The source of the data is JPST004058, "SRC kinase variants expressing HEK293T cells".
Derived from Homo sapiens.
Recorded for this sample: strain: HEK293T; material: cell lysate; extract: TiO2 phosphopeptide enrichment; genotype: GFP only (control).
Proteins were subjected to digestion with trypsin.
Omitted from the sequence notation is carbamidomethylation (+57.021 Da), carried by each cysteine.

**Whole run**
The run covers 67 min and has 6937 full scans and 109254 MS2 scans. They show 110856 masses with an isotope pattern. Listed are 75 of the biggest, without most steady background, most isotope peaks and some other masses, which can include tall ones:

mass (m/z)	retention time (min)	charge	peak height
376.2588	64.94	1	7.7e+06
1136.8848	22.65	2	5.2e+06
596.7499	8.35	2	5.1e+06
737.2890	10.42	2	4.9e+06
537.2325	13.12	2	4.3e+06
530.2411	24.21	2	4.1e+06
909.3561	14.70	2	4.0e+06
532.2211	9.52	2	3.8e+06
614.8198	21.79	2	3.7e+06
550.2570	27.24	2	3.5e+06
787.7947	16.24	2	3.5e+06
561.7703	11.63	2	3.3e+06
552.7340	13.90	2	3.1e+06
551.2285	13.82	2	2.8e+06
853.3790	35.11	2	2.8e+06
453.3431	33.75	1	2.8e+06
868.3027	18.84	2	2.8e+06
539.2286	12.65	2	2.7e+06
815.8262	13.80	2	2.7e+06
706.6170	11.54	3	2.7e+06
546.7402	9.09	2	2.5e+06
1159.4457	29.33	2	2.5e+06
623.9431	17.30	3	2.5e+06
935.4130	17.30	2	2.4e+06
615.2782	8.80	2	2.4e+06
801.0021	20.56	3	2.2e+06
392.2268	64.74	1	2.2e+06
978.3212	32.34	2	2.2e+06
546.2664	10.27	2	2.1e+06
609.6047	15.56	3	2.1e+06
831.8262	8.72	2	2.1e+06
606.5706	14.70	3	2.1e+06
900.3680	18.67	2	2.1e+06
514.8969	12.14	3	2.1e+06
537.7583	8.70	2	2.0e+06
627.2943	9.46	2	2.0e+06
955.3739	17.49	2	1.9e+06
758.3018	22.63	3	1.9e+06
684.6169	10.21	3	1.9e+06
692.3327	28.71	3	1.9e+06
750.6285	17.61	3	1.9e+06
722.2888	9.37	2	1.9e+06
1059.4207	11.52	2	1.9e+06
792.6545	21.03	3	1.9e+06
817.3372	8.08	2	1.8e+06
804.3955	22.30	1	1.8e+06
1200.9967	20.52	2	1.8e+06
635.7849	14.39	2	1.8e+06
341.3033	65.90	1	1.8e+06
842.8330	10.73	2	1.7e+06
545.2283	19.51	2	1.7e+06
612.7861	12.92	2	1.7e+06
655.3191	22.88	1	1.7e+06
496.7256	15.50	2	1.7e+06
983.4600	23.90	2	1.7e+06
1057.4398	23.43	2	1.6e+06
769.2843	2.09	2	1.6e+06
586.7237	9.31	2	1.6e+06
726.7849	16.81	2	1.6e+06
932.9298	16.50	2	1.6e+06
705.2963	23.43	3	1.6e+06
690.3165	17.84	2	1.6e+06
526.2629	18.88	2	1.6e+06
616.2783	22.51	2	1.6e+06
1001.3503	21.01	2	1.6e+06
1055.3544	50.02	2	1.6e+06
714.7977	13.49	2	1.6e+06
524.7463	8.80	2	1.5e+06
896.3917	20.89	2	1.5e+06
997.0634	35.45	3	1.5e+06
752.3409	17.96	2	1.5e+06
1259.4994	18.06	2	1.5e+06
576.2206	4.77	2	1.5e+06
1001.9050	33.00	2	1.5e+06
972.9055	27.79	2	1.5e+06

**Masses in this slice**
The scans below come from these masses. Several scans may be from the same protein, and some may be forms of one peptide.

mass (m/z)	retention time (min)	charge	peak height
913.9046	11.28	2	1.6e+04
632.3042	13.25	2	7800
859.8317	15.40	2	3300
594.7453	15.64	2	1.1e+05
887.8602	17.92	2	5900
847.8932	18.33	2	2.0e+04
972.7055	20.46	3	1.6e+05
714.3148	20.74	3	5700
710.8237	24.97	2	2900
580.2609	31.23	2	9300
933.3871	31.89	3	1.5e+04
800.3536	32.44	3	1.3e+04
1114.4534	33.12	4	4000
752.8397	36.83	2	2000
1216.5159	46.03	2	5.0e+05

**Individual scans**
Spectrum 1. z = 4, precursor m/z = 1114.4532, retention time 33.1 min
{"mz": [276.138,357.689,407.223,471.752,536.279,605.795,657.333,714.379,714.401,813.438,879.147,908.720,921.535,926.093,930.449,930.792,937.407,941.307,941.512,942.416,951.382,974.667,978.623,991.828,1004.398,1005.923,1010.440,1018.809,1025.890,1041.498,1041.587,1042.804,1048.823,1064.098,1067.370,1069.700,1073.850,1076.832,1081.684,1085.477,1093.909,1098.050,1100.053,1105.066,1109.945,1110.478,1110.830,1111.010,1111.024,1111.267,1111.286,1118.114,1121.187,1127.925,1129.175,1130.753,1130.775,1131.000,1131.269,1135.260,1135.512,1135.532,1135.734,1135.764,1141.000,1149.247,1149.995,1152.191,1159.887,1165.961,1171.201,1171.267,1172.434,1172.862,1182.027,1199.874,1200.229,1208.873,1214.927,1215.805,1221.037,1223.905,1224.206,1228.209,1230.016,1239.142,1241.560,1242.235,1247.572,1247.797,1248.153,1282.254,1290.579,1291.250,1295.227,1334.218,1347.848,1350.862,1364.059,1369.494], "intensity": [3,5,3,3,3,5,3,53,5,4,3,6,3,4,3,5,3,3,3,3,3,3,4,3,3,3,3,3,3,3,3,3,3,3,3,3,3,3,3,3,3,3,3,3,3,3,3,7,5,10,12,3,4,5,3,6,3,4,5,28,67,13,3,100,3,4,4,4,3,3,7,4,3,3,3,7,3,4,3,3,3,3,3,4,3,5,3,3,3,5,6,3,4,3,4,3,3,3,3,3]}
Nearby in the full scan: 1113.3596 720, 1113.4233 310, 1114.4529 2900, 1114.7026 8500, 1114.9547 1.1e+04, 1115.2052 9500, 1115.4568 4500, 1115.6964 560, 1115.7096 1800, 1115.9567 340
Identified fragments:
714.379 y6
357.689 y6^2
813.438 y7 +V
407.223 y7^2
941.512 y8 +Q
908.720 y22^3
951.382 y23^3 +Q
1067.370 b11-18
1109.945 prec-18^4
Peptide: EADEEGGENGPADQGFQPQEEEEREDS[Phospho]DTEEQVPEALER
Estimated confidence: outside chance
Other candidates: EADEEGGENGPADQGFQPQEEEEREDSDT[Phospho]EEQVPEALER, outside chance
Source protein: Midasin (MDN1, Q9NU22), if the peptide is right

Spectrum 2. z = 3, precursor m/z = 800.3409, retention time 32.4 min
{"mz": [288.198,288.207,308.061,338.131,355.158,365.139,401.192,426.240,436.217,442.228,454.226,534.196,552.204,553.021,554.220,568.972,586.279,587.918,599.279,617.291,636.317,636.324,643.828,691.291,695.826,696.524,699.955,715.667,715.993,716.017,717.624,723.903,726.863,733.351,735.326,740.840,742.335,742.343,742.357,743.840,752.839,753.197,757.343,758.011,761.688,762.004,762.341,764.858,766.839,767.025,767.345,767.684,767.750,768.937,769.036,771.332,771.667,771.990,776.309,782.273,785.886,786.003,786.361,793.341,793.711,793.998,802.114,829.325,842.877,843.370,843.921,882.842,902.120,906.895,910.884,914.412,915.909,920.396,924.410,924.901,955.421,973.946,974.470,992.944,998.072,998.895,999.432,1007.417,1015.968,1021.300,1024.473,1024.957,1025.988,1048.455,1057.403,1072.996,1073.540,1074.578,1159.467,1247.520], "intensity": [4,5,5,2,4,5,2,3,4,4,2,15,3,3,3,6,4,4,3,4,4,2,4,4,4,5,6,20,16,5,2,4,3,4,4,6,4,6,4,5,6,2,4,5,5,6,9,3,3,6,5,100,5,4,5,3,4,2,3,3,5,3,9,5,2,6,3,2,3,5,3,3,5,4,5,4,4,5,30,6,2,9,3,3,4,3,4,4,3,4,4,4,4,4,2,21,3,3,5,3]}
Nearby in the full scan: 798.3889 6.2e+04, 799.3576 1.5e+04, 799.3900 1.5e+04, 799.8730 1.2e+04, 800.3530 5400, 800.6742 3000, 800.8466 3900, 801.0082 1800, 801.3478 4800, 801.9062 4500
Identified fragments:
288.207 y2 +LR
742.343 y12^2
842.877 y14^2 +NS
924.410 y15^2 +Y
973.946 y16^2 +V
1024.473 y17^2 +T
1072.996 y18^2 +P
715.667 y18^3
771.332 y19^3 +S[Phospho]
552.204 b5
829.325 b7 +YN
882.842 b15^2
998.895 b17^2 +MT
915.909 y15-17^2
1015.968 y17-17^2
355.158 b4-98
454.226 b5-98
534.196 b5-18
617.291 b6-98
1007.417 b18-98^2
767.684 prec-98^3
442.228 int PTDK
771.667 y19^3 M+1
Peptide: SS[Phospho]PTVYNSPTDKEDYMTDLR
Estimated confidence: favoured
Other candidates: S[Phospho]SPTVYNSPTDKEDYMTDLR, outside chance
Source protein: Transmembrane protein 209 (TMEM209, Q96SK2)

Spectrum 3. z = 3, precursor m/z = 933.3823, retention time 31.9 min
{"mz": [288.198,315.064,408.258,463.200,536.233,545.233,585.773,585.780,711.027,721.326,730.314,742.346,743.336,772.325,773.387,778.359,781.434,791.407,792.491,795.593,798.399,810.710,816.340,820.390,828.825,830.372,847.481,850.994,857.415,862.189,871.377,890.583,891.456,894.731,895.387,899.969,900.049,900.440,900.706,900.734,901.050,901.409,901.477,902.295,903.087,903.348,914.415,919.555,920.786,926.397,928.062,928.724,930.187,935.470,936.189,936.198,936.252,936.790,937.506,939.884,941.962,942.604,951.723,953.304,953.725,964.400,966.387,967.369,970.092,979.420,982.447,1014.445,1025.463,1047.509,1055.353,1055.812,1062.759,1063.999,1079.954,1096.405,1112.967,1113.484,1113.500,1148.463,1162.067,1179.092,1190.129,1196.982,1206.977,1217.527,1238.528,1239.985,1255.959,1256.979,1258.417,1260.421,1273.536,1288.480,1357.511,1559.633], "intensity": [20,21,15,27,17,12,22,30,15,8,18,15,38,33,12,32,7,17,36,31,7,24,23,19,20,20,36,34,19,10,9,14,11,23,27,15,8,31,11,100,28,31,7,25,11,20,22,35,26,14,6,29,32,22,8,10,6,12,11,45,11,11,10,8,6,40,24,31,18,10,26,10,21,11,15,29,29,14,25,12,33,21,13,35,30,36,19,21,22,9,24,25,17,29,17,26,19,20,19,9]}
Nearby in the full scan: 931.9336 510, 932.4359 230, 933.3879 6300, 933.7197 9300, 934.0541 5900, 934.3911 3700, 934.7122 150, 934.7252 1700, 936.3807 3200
Identified fragments:
288.198 y2 +LR
585.780 y9^2
742.346 y12^2 +PTD
964.400 y15^2 +YNS[Phospho]
1112.967 y18^2 +PTV
1239.985 y20^2 +SS[Phospho]
871.377 b7
1148.463 b9 +YN
1255.959 b20^2
895.387 y7-18
1063.999 y18-98^2
773.387 b7-98
1206.977 b20-98^2
900.734 prec-98^3
Peptide: YRSS[Phospho]PTVYNS[Phospho]PTDKEDYMTDLR
Estimated confidence: uncertain
Other candidates: YRSS[Phospho]PTVY[Phospho]NSPTDKEDYMTDLR, outside chance; YRS[Phospho]SPTVYNS[Phospho]PTDKEDYMTDLR, outside chance
Source protein: Transmembrane protein 209 (TMEM209, Q96SK2), if the peptide is right

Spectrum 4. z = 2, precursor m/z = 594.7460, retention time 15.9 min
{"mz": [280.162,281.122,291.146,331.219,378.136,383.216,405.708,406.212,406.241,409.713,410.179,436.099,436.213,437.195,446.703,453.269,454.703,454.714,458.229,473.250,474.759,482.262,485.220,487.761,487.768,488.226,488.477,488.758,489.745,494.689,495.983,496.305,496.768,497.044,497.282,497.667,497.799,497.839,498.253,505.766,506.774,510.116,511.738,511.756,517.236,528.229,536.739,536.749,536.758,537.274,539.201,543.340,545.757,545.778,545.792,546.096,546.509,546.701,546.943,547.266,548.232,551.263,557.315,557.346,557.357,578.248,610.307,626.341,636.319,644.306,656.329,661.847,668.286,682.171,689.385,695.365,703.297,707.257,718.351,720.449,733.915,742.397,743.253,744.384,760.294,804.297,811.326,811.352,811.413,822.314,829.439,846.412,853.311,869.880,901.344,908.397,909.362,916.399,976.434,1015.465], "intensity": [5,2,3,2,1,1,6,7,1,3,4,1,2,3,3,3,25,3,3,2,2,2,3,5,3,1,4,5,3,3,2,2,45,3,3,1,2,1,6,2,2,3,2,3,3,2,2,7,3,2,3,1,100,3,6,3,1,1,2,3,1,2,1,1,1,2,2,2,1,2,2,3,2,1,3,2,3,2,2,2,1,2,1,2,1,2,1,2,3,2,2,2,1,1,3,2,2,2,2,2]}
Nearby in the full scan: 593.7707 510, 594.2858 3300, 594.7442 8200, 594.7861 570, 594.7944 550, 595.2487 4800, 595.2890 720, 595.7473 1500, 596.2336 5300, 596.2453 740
Identified fragments:
331.219 y2 +RR
557.315 y4 +PE
811.352 y6 +SS[Phospho]
908.397 y7 +P
454.703 y7^2
378.136 b3 +S[Phospho]LP
626.341 y5-98
405.708 y7-98^2
280.162 b3-98
760.294 b7-98
916.399 b8-98
545.757 prec-98^2
Peptide: S[Phospho]LPSS[Phospho]PERR
Estimated confidence: favoured
Other candidates: S[Phospho]LPS[Phospho]SPERR, outside chance
Source protein: Protein phosphatase 1 regulatory subunit 3D (PPP1R3D, O95685)

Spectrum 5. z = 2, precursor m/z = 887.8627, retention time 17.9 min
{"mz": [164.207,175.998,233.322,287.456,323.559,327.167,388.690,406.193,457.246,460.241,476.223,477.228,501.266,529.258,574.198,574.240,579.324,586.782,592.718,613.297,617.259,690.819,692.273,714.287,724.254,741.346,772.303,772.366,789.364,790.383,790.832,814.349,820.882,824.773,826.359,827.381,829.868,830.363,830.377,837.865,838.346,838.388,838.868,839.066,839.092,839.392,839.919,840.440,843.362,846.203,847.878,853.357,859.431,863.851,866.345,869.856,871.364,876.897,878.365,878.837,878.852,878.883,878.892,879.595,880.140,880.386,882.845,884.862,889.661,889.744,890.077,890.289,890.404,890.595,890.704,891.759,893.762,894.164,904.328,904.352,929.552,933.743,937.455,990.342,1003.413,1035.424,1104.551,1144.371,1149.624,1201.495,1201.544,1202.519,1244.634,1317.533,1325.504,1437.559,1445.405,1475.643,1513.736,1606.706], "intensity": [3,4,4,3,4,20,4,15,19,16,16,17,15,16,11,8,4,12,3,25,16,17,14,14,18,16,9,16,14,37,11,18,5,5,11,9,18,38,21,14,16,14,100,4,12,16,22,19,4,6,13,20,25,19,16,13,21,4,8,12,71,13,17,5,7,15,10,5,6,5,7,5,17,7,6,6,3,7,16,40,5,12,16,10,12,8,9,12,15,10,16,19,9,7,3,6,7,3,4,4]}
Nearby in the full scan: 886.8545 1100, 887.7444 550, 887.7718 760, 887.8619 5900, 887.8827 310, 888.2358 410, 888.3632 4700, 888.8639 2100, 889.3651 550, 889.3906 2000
Identified fragments:
460.241 y4
904.352 y7 +YNS[Phospho]
1003.413 y8 +V
1201.495 y10 +PT
574.198 b4
772.303 b6 +PT
871.364 b7 +V
529.258 y5-98
724.254 y6-17
1437.559 y12-18
476.223 b4-98
853.357 b7-18
838.868 prec-98^2
878.852 prec-18^2
Peptide: YRSS[Phospho]PTVYNS[Phospho]PTDK
Estimated confidence: uncertain
Other candidates: YRSS[Phospho]PTVY[Phospho]NSPTDK, outside chance; YRS[Phospho]SPTVYNS[Phospho]PTDK, outside chance; YRS[Phospho]SPTVY[Phospho]NSPTDK, outside chance
Source protein: Transmembrane protein 209 (TMEM209, Q96SK2)

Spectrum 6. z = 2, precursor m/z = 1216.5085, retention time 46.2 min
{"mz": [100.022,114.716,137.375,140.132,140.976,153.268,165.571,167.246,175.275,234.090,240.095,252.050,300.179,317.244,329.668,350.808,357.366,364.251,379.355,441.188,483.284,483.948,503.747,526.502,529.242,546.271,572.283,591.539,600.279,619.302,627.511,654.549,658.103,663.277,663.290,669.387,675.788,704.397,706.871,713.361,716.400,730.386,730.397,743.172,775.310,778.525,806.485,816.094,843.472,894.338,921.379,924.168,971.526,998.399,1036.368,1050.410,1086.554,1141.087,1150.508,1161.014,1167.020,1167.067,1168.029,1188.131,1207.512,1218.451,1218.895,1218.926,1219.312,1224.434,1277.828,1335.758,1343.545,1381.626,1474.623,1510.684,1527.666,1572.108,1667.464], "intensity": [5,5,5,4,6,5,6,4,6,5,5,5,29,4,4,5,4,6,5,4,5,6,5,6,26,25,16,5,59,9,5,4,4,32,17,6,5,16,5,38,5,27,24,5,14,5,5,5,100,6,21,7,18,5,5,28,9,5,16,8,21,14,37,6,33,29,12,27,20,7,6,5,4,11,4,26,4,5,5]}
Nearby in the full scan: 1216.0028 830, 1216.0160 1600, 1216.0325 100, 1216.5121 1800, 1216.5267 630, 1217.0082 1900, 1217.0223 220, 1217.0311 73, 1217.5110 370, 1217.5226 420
Identified fragments: -
Peptide: no confident match

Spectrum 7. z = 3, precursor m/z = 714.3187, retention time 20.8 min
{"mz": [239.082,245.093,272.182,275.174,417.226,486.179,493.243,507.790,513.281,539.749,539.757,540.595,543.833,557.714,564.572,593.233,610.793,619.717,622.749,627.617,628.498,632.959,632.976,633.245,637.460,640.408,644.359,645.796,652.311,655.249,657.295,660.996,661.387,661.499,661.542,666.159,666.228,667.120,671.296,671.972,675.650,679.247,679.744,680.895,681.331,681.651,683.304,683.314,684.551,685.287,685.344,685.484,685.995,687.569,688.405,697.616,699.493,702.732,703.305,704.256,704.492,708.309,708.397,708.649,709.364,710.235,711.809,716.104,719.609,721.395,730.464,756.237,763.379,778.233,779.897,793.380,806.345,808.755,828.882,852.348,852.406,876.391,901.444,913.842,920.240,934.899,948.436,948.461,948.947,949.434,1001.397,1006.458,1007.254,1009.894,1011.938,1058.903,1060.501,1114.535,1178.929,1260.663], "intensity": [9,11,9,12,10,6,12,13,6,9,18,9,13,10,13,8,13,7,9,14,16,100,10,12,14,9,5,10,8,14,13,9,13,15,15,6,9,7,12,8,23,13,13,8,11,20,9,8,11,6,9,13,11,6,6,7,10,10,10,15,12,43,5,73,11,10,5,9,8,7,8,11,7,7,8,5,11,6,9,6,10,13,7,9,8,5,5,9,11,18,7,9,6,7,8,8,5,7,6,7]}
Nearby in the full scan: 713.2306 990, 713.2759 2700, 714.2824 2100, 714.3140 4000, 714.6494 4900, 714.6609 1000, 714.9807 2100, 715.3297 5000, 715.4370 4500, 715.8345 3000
Identified fragments:
275.174 y2 +QK
685.344 y6
852.348 y7 +S[Phospho]
622.749 y10^2 +S[Phospho]PK
948.947 y17^2
632.959 y17^3
1006.458 y18^2 +D
671.296 y18^3
486.179 b5
681.651 prec-98^3
708.309 prec-18^3
708.649 prec-17^3
Peptide: EDPGSGVRVS[Phospho]PKS[Phospho]PPTDQK
Estimated confidence: uncertain
Source protein: Uncharacterized protein KIAA1671 (KIAA1671, Q9BY89), if the peptide is right

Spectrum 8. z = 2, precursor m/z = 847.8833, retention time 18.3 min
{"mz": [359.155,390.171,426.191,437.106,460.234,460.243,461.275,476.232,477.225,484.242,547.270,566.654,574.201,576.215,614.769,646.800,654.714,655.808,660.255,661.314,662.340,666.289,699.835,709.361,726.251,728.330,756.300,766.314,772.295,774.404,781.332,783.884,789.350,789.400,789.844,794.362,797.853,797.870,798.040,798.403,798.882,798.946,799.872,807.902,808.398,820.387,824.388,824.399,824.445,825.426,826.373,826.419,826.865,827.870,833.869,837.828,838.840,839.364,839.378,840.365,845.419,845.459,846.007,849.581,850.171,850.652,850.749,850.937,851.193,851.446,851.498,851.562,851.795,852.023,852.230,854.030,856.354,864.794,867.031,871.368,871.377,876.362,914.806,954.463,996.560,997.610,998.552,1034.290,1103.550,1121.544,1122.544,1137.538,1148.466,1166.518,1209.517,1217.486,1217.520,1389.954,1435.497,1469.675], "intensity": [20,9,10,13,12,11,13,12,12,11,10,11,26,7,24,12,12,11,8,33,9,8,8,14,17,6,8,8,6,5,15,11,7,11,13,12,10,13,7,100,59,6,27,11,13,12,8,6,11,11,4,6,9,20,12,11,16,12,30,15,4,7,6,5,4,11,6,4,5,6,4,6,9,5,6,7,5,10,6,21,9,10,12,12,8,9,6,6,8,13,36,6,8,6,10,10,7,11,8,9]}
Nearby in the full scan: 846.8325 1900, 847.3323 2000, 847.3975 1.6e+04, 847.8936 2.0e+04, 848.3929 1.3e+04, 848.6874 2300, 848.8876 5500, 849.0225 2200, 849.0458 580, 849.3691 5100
Identified fragments:
460.243 y4
547.270 y5 +S
661.314 y6 +N
1121.544 y10
574.201 b4
772.295 b6 +PT
871.368 b7 +V
1148.466 b9 +YN
390.171 b3-17
1137.538 b10-98
1217.486 b10-18
766.314 b13-17^2
798.882 prec-98^2
839.364 prec-17^2
Peptide: YRSS[Phospho]PTVYNSPTDK
Estimated confidence: favoured
Other candidates: YRS[Phospho]SPTVYNSPTDK, outside chance
Source protein: Transmembrane protein 209 (TMEM209, Q96SK2)

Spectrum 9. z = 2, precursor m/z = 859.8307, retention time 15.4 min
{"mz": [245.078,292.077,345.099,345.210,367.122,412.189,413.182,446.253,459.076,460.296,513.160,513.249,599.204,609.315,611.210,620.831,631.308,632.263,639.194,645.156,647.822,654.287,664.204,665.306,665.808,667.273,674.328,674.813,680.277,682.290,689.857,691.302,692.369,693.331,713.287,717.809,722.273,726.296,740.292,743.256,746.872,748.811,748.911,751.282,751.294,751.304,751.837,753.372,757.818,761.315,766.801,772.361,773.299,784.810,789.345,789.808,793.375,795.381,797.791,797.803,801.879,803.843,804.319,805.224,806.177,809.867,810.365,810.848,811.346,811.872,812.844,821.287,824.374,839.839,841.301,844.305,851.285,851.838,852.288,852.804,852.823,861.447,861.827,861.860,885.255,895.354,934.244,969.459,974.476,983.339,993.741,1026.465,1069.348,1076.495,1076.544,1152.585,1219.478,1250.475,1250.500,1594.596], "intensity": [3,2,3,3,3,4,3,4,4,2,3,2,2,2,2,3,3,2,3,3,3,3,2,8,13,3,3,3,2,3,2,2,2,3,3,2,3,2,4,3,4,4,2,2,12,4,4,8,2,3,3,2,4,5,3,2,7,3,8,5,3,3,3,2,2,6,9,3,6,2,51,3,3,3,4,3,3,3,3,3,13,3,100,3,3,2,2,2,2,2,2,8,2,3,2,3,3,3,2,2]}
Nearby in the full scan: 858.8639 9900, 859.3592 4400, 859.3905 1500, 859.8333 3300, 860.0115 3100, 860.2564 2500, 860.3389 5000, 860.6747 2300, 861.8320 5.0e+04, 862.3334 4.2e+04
Identified fragments:
793.375 y8
1076.495 y11 +PDA
292.077 b2 +MC
459.076 b3 +S[Phospho]
674.328 y7-18
665.306 y14-98^2
810.848 prec-98^2
665.808 y14-98^2 M+1
811.346 prec-98^2 M+1
Peptide: MCS[Phospho]PSPDATSGTGSQR
Estimated confidence: probable
Source protein: Centrosomal protein of 78 kDa (CEP78, Q5JTW2)

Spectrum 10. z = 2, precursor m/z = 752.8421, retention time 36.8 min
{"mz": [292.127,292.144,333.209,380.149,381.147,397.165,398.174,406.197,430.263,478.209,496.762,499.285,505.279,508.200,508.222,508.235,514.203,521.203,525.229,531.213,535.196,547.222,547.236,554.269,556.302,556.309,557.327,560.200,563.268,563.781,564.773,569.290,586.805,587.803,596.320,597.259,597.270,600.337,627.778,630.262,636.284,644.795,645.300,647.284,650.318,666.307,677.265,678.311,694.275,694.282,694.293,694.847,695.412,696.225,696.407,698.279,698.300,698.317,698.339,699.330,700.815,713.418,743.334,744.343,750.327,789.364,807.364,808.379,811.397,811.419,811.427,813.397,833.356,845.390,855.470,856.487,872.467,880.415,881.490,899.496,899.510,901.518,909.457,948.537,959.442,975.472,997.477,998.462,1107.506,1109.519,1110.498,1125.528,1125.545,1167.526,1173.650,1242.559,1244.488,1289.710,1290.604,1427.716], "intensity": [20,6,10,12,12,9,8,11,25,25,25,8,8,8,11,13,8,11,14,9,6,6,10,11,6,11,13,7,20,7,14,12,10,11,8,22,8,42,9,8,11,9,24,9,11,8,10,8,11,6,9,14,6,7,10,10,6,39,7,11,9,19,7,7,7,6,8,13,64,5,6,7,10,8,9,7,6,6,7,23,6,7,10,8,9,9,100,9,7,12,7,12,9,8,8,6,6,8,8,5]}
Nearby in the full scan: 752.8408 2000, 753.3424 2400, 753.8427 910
Identified fragments:
333.209 y3 +SVK
430.263 y4 +P
597.259 y5 +S[Phospho]
698.317 y6 +T
811.397 y7 +I
406.197 y7^2
997.477 y8 +W
1125.528 y9 +Q
563.268 y9^2
644.795 y10^2 +Y
380.149 b3 +SEY
508.200 b4 +Q
694.282 b5 +W
807.364 b6 +I
499.285 y5-98
600.337 y6-98
713.418 y7-98
899.496 y8-98
1107.506 y9-18
554.269 y9-18^2
636.284 y10-17^2
700.815 y11-17^2
677.265 b5-17
789.364 b6-18
292.127 int YQ
478.209 int YQW
Peptide: SEYQWITS[Phospho]PSVK
Estimated confidence: secure
Source protein: Centrosomal protein of 78 kDa (CEP78, Q5JTW2)

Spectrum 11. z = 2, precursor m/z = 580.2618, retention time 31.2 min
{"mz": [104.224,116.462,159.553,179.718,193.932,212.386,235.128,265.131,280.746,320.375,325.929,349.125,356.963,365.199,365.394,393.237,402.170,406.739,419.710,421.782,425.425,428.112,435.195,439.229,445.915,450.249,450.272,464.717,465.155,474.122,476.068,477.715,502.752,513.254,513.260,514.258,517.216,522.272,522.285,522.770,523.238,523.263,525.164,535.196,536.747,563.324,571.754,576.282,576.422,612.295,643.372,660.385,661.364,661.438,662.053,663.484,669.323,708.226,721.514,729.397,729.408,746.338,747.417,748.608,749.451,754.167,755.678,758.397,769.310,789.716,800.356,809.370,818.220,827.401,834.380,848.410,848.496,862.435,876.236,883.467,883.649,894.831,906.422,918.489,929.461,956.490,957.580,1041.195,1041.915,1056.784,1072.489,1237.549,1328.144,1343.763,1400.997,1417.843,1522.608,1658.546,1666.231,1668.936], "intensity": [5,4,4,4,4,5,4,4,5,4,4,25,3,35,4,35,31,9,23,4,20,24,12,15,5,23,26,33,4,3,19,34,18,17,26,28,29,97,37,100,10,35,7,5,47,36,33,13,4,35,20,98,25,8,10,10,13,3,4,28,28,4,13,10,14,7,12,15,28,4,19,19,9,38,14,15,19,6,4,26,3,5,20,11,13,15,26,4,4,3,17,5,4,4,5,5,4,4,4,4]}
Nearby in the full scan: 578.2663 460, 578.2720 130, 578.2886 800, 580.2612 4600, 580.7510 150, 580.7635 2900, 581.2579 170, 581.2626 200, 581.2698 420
Identified fragments:
450.249 y4
660.385 y6 +PL
747.417 y7 +S
464.717 y8^2 +T[Phospho]
1072.489 y10 +GS
536.747 y10^2
729.408 y7-18
612.295 b7-98
669.323 b8-98
571.754 prec-17^2
Peptide: SGST[Phospho]SPLGFAR
Estimated confidence: uncertain
Other candidates: SGS[Phospho]TSPLGFAR, outside chance; SGSTS[Phospho]PLGFAR, outside chance
Source protein: Serine/threonine-protein kinase ULK1 (ULK1, O75385)

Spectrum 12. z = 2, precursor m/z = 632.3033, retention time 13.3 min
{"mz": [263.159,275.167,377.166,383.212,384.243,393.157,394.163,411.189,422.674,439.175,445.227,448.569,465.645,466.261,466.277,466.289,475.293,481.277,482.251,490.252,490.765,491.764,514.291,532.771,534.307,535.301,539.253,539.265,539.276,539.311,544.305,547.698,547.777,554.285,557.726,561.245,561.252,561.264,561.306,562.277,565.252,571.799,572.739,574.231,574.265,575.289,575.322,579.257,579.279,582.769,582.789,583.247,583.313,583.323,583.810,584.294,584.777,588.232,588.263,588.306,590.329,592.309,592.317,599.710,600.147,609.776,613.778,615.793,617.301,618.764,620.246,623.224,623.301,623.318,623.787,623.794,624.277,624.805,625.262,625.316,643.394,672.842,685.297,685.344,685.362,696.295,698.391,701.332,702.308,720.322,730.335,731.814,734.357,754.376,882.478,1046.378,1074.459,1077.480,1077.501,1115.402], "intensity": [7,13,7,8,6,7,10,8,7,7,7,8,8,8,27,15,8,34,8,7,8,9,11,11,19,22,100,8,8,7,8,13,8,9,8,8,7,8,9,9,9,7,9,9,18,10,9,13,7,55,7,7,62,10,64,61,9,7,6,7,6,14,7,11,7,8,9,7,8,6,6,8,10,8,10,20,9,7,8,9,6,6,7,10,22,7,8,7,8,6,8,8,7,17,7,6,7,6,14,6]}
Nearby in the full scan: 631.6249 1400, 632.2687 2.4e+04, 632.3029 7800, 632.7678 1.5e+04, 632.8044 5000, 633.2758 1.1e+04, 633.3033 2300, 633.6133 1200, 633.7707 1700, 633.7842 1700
Identified fragments:
275.167 y2 +QK
588.306 y5 +PTD
685.344 y6 +P
1077.501 y9 +PKS[Phospho]
539.253 y9^2
582.769 y10^2 +S
579.257 b5
754.376 y7-98
882.478 y8-98
574.265 y10-17^2
481.277 b5-98
561.245 b5-18
583.313 prec-98^2
623.301 prec-18^2
623.787 prec-17^2
393.157 int PKS[Phospho]
411.189 int PPTD
583.810 prec-98^2 M+1
Peptide: VSPKS[Phospho]PPTDQK
Estimated confidence: secure
Source protein: Uncharacterized protein KIAA1671 (KIAA1671, Q9BY89)

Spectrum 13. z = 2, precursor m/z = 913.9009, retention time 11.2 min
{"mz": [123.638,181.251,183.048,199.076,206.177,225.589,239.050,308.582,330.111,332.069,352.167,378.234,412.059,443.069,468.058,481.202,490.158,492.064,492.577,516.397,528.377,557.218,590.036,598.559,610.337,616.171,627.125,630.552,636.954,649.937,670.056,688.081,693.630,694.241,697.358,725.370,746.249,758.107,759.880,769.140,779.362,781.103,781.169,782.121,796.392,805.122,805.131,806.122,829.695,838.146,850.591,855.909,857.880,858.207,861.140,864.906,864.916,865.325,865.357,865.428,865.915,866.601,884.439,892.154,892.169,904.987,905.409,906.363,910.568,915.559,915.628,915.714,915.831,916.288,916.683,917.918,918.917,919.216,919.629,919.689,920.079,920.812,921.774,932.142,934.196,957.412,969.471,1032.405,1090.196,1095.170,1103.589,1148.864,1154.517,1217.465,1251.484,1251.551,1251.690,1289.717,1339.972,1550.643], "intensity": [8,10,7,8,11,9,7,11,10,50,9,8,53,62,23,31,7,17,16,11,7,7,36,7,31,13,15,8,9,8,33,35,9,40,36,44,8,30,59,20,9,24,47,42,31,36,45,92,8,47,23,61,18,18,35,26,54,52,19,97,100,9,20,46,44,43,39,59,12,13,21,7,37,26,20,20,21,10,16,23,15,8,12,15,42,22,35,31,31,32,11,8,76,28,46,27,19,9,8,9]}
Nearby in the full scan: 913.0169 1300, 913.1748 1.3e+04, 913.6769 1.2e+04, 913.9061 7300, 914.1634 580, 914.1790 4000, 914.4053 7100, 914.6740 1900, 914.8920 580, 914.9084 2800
Identified fragments:
1217.465 y13
610.337 b5
725.370 b6 +D
796.392 b7 +A
1251.484 b12
779.362 b7-17
865.428 b8-98
697.358 a6
864.906 prec-98^2
Peptide: VQRPEDAS[Phospho]GGSSPSGTSK
Estimated confidence: uncertain
Other candidates: VQRPEDASGGSSPSGTS[Phospho]K, outside chance; VQRPEDASGGS[Phospho]SPSGTSK, outside chance; VQRPEDASGGSS[Phospho]PSGTSK, outside chance
Source protein: Ena/VASP-like protein (EVL, Q9UI08)

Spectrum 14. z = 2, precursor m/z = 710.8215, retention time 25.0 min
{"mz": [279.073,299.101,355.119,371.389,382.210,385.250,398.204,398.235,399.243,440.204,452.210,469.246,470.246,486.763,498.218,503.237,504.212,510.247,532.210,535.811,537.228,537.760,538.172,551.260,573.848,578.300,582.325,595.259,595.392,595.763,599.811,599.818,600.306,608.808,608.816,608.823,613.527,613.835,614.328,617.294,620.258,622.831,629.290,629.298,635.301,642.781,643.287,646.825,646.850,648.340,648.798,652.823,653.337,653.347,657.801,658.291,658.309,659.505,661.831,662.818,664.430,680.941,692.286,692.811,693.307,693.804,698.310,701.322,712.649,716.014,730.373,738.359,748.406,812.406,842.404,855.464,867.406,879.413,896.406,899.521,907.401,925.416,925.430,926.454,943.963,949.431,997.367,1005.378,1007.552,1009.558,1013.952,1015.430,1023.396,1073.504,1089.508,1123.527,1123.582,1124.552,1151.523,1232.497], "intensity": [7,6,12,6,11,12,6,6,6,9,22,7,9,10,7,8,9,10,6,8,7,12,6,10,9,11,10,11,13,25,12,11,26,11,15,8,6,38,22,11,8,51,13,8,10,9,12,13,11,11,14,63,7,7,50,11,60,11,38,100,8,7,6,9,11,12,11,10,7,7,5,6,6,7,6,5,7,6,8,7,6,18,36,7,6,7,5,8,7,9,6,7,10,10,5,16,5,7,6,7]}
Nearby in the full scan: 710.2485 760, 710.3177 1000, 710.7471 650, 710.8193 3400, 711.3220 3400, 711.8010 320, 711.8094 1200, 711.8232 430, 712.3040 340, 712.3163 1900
Identified fragments:
398.235 y4
1123.527 y11
355.119 b3 +HCG
1023.396 b9
855.464 y9-98
537.228 b5-98
925.416 b9-98
1005.378 b9-18
661.831 prec-98^2
Peptide: HCGLS[Phospho]LSSTPPGK
Estimated confidence: favoured
Other candidates: HCGLSLS[Phospho]STPPGK, outside chance
Source protein: Centromere protein U (CENPU, Q71F23)

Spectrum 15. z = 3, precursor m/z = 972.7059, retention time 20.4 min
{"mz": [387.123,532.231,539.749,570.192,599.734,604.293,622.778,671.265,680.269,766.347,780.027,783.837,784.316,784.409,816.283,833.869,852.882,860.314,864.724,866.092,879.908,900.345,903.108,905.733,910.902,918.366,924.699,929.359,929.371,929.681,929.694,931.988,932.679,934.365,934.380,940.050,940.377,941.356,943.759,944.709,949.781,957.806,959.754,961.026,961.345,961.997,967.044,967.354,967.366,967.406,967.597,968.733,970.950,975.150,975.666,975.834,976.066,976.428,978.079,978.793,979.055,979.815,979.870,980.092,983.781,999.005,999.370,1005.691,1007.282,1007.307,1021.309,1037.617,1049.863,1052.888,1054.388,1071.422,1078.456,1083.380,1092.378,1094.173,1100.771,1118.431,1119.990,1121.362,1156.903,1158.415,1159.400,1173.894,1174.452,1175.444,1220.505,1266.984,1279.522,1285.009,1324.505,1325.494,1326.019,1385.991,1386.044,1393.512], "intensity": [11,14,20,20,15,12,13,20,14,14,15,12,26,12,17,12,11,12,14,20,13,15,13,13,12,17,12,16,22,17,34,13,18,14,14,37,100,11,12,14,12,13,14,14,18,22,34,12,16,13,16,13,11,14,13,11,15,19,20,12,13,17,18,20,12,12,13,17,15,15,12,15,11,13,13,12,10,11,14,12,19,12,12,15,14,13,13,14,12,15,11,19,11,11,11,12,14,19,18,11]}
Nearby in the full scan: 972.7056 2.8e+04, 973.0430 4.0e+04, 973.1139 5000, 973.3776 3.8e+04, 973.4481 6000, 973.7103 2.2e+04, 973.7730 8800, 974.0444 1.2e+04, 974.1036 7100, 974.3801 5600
Identified fragments:
604.293 y6
680.269 y12^2
1052.888 y18^2
1266.984 y22^2
1324.505 y23^2 +D
570.192 b5
941.356 b8 +LEE
599.734 b10^2 +QE
1092.378 b18^2
1156.903 b19^2 +E
918.366 y9-17
671.265 y12-18^2
979.870 y17-17^2
1083.380 b18-18^2
940.050 prec-98^3
940.377 prec-98^3 M+1
Peptide: MHDGELEEQEEDDEKS[Phospho]DSEGGDLDK
Estimated confidence: uncertain
Other candidates: MHDGELEEQEEDDEKSDS[Phospho]EGGDLDK, uncertain
Source protein: Midasin (MDN1, Q9NU22)

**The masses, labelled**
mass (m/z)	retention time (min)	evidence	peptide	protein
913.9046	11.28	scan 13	VQRPEDAS[Phospho]GGSSPSGTSK (site uncertain)	EVL
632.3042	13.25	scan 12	VSPKS[Phospho]PPTDQK	KIAA1671
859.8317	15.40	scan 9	MCS[Phospho]PSPDATSGTGSQR	CEP78
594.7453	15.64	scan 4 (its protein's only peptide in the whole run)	S[Phospho]LPSS[Phospho]PERR (site uncertain)	PPP1R3D (rests on one peptide)
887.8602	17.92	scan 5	YRSS[Phospho]PTVYNS[Phospho]PTDK (site uncertain)	TMEM209
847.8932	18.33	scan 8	YRSS[Phospho]PTVYNSPTDK (site uncertain)	TMEM209
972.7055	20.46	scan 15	MHDGELEEQEEDDEKS[Phospho]DSEGGDLDK (site uncertain)	MDN1
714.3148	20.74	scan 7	EDPGSGVRVS[Phospho]PKS[Phospho]PPTDQK (uncertain)	KIAA1671, if the peptide is right
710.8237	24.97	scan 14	HCGLS[Phospho]LSSTPPGK (site uncertain)	CENPU
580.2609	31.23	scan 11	SGST[Phospho]SPLGFAR (site uncertain)	ULK1
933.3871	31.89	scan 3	YRSS[Phospho]PTVYNS[Phospho]PTDKEDYMTDLR (only a guess)	TMEM209, if the peptide is right
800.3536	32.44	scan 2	SS[Phospho]PTVYNSPTDKEDYMTDLR (site uncertain)	TMEM209
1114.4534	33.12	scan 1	EADEEGGENGPADQGFQPQEEEEREDS[Phospho]DTEEQVPEALER (only a guess)	MDN1, if the peptide is right
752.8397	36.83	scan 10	SEYQWITS[Phospho]PSVK	CEP78
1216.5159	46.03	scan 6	not assigned	-

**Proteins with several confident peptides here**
- Scans 2, 5 and 8: 2 peptides of Transmembrane protein 209 (TMEM209, Q96SK2). These scans cover residues 219-240 of its 561 residues. Scan 3 may belong here too.
- Scans 9 and 10: 2 peptides of Centrosomal protein of 78 kDa (CEP78, Q5JTW2). These scans cover residues 318-329 and 652-667 of its 689 residues.